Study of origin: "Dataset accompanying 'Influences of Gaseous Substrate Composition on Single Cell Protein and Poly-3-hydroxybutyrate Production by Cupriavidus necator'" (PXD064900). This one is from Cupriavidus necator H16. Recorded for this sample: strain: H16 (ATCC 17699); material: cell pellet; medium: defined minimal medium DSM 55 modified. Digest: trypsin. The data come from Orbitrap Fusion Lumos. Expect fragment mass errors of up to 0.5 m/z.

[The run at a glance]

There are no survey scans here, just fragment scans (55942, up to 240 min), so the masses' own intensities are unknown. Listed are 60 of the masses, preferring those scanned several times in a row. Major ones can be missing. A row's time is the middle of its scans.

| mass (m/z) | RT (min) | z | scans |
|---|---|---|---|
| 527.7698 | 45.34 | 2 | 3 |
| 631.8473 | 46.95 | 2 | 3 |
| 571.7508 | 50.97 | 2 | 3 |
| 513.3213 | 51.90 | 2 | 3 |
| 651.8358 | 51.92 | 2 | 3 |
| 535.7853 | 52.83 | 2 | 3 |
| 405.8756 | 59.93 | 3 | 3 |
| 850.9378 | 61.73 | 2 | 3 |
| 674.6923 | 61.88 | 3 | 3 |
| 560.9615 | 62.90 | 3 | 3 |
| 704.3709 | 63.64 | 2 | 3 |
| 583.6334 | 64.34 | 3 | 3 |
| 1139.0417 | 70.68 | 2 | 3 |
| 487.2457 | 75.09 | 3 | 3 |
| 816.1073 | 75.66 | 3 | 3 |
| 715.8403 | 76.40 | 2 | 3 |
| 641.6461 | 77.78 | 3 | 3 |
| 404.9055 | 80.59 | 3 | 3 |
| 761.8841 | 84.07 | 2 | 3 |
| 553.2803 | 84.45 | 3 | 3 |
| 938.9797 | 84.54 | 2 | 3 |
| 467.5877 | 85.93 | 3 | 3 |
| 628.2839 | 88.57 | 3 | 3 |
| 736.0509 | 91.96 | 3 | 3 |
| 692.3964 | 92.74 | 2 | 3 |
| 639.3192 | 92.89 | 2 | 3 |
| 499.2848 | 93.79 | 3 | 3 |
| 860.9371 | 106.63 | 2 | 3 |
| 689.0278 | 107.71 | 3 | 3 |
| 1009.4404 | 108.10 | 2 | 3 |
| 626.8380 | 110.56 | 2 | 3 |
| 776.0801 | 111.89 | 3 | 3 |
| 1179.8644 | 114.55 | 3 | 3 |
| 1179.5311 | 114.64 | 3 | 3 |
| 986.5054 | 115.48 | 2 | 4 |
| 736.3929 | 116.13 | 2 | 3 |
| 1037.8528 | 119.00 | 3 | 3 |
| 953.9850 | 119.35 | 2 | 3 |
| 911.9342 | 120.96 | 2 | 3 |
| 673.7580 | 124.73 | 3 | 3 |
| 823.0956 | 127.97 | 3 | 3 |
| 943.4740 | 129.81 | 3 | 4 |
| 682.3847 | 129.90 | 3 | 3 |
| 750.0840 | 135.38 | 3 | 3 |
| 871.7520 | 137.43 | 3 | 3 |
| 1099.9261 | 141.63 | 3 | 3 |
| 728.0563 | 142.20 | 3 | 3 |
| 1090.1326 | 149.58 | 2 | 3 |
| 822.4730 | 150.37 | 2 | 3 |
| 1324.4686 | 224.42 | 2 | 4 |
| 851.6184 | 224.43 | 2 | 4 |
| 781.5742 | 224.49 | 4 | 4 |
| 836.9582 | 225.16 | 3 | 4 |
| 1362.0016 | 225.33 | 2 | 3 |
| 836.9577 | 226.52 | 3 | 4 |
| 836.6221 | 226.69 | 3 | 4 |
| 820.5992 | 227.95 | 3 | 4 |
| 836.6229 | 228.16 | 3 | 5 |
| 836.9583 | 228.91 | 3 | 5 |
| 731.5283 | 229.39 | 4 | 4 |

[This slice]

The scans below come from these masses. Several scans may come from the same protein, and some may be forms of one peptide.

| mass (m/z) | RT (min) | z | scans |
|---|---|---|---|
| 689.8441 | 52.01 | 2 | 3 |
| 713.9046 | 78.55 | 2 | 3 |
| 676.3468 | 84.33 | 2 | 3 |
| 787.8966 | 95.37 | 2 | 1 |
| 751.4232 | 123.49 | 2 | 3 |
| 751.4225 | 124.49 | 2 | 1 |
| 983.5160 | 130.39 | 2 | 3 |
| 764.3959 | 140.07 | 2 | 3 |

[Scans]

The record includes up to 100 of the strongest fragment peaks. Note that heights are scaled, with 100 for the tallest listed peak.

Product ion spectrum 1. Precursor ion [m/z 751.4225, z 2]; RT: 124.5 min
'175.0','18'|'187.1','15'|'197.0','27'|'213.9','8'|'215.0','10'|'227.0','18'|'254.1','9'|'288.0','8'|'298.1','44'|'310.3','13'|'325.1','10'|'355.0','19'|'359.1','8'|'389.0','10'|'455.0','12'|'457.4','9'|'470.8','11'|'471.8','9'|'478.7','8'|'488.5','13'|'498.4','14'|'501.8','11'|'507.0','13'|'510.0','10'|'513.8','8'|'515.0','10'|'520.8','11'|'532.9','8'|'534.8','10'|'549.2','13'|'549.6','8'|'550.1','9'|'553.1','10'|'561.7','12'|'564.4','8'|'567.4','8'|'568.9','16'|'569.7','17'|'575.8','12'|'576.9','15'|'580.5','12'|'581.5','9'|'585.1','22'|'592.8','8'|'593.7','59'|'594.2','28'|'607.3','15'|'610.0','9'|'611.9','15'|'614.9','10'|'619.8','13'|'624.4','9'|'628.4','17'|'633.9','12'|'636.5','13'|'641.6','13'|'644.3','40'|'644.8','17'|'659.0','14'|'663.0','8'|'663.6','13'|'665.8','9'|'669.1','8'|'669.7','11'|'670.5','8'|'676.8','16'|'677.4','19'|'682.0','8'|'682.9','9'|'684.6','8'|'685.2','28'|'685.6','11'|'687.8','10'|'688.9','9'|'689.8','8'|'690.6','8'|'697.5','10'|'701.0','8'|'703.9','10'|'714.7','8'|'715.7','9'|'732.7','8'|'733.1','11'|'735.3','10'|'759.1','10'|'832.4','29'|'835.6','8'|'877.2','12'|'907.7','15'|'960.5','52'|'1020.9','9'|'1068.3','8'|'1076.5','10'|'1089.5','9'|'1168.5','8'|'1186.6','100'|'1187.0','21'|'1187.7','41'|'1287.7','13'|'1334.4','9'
Rank 1: LTTPEQFGNILLR [confident]
Identified fragments: y10 1186.6 | y10^2+ 593.7 | y8 960.5 | b3-H2O 298.1 | y11^2+ 644.3 | y7 832.4 | y6 685.2 | b2-H2O 197.0 | y1 175.0 | y5 628.4 | a2 187.1 | y11 1287.7 | b2 215.0 | y9 1089.5 | y10-H2O 1168.5

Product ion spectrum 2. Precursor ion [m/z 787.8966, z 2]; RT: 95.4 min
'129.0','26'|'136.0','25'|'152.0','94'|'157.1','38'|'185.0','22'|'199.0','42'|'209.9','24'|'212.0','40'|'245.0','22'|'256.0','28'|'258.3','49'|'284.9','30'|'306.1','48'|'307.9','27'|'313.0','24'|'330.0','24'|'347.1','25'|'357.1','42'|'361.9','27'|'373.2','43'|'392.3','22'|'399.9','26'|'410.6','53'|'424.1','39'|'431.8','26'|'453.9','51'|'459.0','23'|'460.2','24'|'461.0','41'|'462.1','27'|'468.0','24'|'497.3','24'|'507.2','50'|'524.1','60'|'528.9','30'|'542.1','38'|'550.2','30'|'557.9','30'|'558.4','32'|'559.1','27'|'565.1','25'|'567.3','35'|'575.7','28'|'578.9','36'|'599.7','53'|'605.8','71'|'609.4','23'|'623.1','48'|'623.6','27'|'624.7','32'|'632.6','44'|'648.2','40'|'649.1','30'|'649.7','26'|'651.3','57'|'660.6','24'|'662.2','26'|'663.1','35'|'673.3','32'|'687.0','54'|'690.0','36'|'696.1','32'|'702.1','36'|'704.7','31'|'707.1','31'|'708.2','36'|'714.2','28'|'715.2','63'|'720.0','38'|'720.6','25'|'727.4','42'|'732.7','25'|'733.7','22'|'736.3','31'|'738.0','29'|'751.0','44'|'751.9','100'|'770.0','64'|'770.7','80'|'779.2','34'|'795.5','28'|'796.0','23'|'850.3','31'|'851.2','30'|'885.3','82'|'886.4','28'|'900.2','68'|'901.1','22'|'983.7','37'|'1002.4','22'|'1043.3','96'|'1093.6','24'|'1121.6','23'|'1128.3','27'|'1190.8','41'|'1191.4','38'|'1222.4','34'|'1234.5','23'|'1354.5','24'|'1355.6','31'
Rank 1: IAAEFGTPTYVYSR [confident]
Identified fragments: y9 1043.3 | y7 885.3 | y4 524.1 | y5 687.0 | b7 690.0 | p-H2O^2+ 779.2 | y7 isotope 886.4 | b3 256.0 | imm(Y) 136.0 | y2-NH3 245.0 | b2 185.0

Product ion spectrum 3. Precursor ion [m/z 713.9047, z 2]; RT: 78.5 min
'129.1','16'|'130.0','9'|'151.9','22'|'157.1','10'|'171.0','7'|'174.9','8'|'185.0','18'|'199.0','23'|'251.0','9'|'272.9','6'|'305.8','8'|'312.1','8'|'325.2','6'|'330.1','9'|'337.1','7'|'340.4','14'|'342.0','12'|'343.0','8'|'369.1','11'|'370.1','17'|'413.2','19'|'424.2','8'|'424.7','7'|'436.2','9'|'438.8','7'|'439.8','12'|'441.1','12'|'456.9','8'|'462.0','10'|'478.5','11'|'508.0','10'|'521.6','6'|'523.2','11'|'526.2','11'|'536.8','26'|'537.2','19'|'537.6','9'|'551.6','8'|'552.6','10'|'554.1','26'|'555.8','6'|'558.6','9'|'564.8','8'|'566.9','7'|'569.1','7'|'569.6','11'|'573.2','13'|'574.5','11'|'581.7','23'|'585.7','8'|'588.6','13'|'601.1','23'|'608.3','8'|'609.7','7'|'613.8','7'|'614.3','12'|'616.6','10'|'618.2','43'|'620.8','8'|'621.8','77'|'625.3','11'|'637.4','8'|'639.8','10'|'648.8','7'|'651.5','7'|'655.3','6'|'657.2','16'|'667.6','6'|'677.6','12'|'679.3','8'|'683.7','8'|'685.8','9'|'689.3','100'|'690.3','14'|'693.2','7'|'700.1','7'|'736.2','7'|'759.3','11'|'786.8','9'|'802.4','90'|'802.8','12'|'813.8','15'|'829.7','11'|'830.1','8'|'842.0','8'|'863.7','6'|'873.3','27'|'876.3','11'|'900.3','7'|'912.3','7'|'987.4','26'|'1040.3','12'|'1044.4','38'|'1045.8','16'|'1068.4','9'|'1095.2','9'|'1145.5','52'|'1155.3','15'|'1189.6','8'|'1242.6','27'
Rank 1: LAPTGNALATATAVR [confident]
Identified fragments: y7 689.3 | y8 802.4 | y13^2+ 621.8 | y12 1145.5 | y6 618.2 | y11 1044.4 | y13 1242.6 | y9 873.3 | y10 987.4 | b6 554.1 | b6-NH3 537.2 | b2 185.0 | y7 isotope 690.3 | y12^2+ 573.2 | a6 526.2 | b7 625.3 | b7-NH3 608.3 | y1 174.9

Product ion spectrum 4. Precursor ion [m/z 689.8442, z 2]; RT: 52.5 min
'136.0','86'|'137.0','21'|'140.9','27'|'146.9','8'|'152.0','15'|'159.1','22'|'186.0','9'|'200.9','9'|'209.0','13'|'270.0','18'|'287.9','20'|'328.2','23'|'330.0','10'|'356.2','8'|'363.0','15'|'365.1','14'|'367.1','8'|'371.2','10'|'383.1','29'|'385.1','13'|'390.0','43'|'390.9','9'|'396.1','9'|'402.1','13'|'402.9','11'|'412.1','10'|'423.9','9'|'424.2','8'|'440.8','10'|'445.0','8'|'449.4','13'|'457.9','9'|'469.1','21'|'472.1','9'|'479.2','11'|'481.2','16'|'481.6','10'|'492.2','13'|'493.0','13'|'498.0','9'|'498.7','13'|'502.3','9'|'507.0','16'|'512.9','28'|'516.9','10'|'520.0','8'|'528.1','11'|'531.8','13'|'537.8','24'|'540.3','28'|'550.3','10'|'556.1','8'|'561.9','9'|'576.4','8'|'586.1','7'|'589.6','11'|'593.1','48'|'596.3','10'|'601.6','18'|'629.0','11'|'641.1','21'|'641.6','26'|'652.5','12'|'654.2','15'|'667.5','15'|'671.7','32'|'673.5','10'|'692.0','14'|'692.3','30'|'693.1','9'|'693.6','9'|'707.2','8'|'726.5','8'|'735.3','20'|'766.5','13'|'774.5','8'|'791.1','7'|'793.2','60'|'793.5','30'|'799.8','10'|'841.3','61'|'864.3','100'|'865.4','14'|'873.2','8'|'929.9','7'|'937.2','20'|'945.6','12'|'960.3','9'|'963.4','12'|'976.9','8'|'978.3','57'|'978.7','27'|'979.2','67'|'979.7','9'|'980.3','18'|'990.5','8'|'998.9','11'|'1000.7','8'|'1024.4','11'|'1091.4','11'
Rank 1: GTELNATVTTESR [confident]
Identified fragments: y8 864.3 | y7 793.2 | y9 978.3 | y5 593.1 | y6 692.3 | b4-H2O 383.1 | b2-H2O 140.9 | b2 159.1 | b3 287.9 | b3-H2O 270.0 | y8 isotope 865.4 | y4 492.2 | y10 1091.4 | b5-NH3 498.0 | b6 586.1

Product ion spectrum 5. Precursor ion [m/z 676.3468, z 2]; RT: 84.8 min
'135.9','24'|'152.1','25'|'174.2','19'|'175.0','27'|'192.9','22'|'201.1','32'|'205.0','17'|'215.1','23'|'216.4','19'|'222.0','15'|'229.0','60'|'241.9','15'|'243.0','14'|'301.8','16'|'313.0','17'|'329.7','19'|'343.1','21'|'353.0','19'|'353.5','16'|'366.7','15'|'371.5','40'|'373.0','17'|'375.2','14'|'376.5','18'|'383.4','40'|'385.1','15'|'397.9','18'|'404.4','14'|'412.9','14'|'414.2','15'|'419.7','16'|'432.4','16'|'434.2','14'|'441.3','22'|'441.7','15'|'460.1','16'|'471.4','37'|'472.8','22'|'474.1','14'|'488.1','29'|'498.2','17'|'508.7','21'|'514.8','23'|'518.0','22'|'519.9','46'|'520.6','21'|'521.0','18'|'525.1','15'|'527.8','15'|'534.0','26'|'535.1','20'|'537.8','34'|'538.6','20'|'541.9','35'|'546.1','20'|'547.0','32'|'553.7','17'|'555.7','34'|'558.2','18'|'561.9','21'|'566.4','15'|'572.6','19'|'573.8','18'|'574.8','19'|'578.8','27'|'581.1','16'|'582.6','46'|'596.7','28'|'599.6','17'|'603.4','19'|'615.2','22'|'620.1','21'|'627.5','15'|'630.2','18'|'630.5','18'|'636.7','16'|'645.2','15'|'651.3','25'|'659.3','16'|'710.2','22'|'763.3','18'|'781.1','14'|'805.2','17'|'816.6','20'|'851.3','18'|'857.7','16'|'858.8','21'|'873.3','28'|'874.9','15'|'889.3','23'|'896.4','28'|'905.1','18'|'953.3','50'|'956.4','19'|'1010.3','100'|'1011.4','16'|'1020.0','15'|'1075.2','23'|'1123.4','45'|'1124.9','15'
Rank 1: VELGGADYSTLAR [confident]
Identified fragments: y10 1010.3 | b2 229.0 | y9 953.3 | y11 1123.4 | a2 201.1 | y5 547.0 | y8 896.4 | y1 175.0 | imm(Y) 135.9 | y6 710.2 | y4 460.1 | y10 isotope 1011.4

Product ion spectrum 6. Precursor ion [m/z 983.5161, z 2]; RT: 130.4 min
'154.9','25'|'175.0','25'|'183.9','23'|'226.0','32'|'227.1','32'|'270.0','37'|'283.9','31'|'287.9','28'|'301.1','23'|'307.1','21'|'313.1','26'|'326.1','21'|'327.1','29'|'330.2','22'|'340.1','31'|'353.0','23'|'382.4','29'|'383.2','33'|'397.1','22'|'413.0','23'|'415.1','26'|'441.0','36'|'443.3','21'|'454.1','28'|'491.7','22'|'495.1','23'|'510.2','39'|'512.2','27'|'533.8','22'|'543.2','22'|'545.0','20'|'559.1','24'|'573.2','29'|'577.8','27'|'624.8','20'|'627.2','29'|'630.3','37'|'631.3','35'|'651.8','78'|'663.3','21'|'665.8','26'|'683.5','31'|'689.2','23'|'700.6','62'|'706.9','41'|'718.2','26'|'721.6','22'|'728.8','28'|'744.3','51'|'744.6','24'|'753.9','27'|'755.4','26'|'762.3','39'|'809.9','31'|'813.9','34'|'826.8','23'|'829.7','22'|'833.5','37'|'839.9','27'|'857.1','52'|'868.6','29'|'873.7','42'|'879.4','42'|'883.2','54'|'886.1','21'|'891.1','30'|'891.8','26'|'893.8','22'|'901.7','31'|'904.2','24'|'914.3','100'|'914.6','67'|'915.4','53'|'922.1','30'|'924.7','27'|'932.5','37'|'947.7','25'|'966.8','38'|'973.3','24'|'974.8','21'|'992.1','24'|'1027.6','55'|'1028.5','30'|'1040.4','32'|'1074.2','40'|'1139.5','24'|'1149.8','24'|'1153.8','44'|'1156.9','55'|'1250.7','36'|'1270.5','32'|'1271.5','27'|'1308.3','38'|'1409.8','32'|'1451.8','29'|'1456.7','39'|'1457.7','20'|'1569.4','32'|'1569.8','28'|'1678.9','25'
Rank 1: IAPDLDADQIGNIGDALVR [confident]
Identified fragments: y9 914.3 | y10 1027.6 | y14 1456.7 | b5 510.2 | y6 630.3 | y12 1270.5 | y10 isotope 1028.5 | y5 573.2 | y15 1569.8 | y14^2+ 728.8 | y12 isotope 1271.5 | y1 175.0 | b4 397.1 | y14 isotope 1457.7

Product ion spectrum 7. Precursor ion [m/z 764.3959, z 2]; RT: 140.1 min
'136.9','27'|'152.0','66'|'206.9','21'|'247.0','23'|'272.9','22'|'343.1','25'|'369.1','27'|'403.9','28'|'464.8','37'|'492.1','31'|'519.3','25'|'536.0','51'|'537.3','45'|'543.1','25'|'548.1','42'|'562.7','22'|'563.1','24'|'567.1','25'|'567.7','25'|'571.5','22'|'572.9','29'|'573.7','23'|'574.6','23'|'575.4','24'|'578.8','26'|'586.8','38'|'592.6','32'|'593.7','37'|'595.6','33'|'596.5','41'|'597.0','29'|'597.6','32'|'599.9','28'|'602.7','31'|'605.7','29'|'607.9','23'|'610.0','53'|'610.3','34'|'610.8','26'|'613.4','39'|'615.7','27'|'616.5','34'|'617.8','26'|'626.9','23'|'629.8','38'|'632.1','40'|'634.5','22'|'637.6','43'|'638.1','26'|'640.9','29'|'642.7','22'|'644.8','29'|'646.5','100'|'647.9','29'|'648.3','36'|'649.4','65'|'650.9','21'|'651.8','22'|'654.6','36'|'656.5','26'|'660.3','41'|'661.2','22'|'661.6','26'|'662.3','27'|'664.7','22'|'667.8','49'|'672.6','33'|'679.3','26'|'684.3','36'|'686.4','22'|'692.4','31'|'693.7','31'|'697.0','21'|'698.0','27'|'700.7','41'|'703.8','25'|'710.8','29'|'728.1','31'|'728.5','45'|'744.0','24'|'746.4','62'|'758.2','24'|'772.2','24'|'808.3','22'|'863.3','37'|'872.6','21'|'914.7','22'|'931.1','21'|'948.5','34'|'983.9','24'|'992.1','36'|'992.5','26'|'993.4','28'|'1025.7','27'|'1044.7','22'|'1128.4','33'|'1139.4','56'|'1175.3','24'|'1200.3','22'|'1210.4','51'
Rank 1: FGIAFEDVLPTYR [probable]
Identified fragments: y5 649.4 | y9 1139.4 | y4 or b5 536.0 | y10 1210.4 | y7 863.3 | y8 or b9 992.1 | y10^2+ 605.7 | y11^2+ 662.3

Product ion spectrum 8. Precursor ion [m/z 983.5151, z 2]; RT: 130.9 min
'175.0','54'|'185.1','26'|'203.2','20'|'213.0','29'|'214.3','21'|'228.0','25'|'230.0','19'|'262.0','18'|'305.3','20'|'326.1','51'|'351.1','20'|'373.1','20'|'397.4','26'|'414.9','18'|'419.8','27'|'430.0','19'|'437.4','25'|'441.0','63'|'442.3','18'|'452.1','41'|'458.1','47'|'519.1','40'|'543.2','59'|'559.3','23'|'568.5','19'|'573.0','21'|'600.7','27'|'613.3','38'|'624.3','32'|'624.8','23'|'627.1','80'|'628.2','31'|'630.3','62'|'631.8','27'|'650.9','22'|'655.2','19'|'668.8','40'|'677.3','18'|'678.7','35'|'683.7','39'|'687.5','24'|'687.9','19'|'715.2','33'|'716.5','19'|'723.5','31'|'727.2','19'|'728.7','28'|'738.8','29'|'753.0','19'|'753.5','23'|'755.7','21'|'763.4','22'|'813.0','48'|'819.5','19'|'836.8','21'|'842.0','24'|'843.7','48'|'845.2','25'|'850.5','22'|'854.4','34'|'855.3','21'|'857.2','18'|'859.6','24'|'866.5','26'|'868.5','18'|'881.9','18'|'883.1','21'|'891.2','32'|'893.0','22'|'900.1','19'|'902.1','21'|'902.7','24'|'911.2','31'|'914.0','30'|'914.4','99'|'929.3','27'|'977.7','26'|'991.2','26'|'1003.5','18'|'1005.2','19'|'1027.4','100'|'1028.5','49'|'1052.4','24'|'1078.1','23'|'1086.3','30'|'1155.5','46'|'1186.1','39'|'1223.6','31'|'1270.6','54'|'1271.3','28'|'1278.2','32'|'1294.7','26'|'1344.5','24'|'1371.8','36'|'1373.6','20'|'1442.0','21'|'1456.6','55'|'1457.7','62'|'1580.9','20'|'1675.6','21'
The same precursor as scan 6. Recurring here: that scan's y1, y6, y9, y10, y12, y14 and y14^2+.
Rank 1: IAPDLDADQIGNIGDALVR [confident]
Identified fragments: y10 1027.4 | y9 914.4 | y14 isotope 1457.7 | y6 630.3 | y14 1456.6 | y1 175.0 | y12 1270.6 | y10 isotope 1028.5 | y4 or y9^2+ 458.1 | y11 1155.5 | b12 1223.6 | y14^2+ 728.7 | b2 185.1 | b10 1052.4

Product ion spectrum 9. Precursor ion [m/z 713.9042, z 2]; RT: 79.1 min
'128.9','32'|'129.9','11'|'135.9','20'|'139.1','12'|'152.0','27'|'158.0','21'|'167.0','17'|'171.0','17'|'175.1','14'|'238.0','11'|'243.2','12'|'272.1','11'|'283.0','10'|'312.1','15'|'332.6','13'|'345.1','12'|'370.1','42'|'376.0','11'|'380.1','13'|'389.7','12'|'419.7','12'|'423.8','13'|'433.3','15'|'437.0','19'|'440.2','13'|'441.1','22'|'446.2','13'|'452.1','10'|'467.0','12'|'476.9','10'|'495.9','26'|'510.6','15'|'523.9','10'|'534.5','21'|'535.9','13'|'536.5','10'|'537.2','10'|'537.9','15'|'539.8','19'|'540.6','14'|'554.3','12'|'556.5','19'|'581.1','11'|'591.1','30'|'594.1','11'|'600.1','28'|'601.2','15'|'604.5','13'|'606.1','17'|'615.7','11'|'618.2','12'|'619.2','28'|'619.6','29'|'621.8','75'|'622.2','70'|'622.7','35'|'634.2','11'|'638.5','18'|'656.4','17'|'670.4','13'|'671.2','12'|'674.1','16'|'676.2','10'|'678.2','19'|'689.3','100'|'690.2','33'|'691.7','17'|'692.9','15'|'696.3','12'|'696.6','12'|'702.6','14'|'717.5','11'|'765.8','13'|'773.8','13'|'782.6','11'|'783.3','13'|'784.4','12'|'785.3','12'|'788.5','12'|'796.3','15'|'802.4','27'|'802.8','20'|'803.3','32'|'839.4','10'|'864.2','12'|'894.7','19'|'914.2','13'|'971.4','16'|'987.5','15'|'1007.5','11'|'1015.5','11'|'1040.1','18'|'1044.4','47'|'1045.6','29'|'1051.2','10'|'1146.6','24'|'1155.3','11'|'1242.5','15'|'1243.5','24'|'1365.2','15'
The same precursor as scan 3. Shared peaks include scan 3's y1, y6, y7, y8, y10, y11, y13 and y13^2+.
Rank 1: LAPTGNALATATAVR [confident]
Identified fragments: y7 689.3 | y13^2+ 621.8 | y11 1044.4 | y7 isotope 690.2 | y11 isotope 1045.6 | y8 802.4 | y1-NH3 158.0 | b2-H2O 167.0 | y10 987.5 | y13 1242.5 | y1 175.1 | y4 446.2 | b5 440.2 | y3 345.1 | y6 618.2 | b6 554.3 | b6-NH3 537.2

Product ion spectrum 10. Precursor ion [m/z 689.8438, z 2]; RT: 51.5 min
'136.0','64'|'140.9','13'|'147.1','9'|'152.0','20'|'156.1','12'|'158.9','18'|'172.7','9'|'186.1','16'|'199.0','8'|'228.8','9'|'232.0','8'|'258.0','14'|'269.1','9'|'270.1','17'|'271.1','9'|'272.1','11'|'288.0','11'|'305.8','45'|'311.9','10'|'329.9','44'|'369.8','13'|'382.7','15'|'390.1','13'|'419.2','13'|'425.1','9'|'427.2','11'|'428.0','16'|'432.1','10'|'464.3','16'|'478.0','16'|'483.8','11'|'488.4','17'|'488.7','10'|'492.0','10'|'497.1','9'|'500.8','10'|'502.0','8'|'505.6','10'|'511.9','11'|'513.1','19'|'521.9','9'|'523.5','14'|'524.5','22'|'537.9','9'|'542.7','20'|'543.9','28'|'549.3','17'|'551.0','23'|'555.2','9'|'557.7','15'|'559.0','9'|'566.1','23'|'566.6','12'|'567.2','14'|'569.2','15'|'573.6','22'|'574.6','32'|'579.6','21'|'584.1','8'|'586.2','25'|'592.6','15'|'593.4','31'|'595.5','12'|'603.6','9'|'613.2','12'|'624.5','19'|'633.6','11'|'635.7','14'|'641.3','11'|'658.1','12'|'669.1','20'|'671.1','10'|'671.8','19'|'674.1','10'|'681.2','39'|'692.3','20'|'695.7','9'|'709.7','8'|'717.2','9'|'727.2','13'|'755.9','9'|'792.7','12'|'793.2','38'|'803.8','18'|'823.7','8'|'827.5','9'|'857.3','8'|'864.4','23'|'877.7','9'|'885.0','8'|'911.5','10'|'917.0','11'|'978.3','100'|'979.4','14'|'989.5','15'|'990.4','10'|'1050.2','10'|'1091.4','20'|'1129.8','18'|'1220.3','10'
Same precursor as scan 4. Shared peaks include that scan's b6, y4, y5, y6, y7, y8, y9 and y10.
Rank 1: GTELNATVTTESR [confident]
Identified fragments: y9 978.3 | p-H2O^2+ 681.2 | y7 793.2 | y5 593.4 | b6 586.2 | y8 864.4 | y10 1091.4 | b7-H2O 669.1 | y6 692.3 | b2 158.9 | b3-H2O 270.1 | b6-NH3 569.2 | y9 isotope 979.4 | b2-H2O 140.9 | b3 288.0 | y4 492.0 | b5-H2O 497.1

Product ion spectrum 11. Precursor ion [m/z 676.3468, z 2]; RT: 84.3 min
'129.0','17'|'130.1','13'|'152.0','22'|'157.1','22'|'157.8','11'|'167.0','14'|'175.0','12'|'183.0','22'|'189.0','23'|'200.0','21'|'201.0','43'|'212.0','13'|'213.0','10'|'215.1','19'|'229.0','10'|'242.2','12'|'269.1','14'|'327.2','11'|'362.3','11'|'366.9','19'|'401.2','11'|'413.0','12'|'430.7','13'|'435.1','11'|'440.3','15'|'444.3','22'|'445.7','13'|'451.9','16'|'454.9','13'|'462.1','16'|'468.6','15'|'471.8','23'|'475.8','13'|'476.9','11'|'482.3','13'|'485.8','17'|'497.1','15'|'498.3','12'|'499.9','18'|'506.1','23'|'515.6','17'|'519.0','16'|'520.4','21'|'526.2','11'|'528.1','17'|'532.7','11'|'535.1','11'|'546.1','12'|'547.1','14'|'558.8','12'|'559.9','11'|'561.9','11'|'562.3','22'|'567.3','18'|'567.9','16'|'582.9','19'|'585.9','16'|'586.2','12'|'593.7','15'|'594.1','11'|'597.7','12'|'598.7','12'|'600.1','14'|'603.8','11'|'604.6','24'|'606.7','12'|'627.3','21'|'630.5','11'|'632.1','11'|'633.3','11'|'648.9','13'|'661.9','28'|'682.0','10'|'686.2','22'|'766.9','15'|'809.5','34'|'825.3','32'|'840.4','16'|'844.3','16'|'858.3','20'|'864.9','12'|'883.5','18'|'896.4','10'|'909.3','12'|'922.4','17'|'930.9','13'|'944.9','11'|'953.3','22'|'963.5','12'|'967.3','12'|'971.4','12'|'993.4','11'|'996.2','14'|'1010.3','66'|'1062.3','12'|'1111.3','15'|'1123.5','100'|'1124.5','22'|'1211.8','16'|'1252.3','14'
Same precursor as scan 5. Shared peaks include scan 5's b2, y1, y5, y8, y9, y10 and y11.
Rank 1: VELGGADYSTLAR [confident]
Identified fragments: y11 1123.5 | y10 1010.3 | a2 201.0 | y7 825.3 | y1-H2O 157.1 | y11^2+ 562.3 | y11 isotope 1124.5 | y9 953.3 | y12 1252.3 | y5 547.1 | y1 175.0 | b10 993.4 | b2 229.0 | y8 896.4

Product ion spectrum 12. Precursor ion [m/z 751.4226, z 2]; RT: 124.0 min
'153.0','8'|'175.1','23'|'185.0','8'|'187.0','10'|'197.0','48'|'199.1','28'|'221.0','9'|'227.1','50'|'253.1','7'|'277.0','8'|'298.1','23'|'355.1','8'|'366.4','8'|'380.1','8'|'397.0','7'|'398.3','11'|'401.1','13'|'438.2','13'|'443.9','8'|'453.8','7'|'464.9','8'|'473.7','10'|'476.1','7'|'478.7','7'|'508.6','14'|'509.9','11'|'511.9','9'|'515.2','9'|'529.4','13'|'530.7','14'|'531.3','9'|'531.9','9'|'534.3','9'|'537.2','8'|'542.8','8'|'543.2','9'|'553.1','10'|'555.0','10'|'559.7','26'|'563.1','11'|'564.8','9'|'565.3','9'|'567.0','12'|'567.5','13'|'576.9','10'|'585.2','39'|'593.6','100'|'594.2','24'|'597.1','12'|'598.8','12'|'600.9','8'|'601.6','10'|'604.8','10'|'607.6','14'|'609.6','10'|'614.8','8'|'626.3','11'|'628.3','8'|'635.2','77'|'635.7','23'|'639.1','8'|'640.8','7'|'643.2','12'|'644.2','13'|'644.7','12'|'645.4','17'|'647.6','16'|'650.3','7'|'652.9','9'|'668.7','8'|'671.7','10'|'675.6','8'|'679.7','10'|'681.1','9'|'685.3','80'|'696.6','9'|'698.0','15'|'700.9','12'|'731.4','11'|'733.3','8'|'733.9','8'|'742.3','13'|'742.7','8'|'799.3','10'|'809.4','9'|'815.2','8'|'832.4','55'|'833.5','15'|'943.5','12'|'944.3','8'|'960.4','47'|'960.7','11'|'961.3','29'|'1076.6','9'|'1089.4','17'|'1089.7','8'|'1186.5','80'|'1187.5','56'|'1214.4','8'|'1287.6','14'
The same precursor as scan 1. Shared peaks include scan 1's y5, y6, y7, y8, y9, y10, y10^2+ and y11.
Rank 1: LTTPEQFGNILLR [confident]
Identified fragments: y10^2+ 593.6 | y10 1186.5 | y6 685.3 | y10 isotope 1187.5 | y7 832.4 | b2-H2O 197.0 | y8 960.4 | y1 175.1 | b3-H2O 298.1 | y9 1089.4 | y7 isotope 833.5 | y11 1287.6 | y3 401.1 | p-H2O^2+ 742.3 | y8-NH3 943.5 | b7-H2O 799.3 | a2 187.0 | y8-NH3 isotope 944.3 | y5 628.3 | b11 1214.4

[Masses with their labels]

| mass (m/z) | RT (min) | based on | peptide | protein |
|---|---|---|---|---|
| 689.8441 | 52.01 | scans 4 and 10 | GTELNATVTTESR | acrB7b |
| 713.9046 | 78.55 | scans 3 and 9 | LAPTGNALATATAVR | acrB7b |
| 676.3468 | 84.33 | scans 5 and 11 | VELGGADYSTLAR | acrB7b |
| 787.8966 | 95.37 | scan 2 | IAAEFGTPTYVYSR | lysA2 |
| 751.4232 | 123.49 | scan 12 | LTTPEQFGNILLR | acrB7b |
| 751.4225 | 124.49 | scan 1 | LTTPEQFGNILLR | acrB7b |
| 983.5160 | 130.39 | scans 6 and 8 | IAPDLDADQIGNIGDALVR | pyrD |
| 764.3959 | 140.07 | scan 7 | FGIAFEDVLPTYR | lysA2 |

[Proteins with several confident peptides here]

- Scans 1, 3, 4, 5, 9, 10, 11 and 12: 4 peptides of Efflux pump membrane transporter (acrB7b, Q0K5D5). These scans cover residues 227-252, 268-280 and 293-307 of its 1050 residues.
- Scans 2 and 7: 2 peptides of Diaminopimelate decarboxylase (lysA2, Q0K660). These scans cover residues 22-35 and 172-184 of its 419 residues.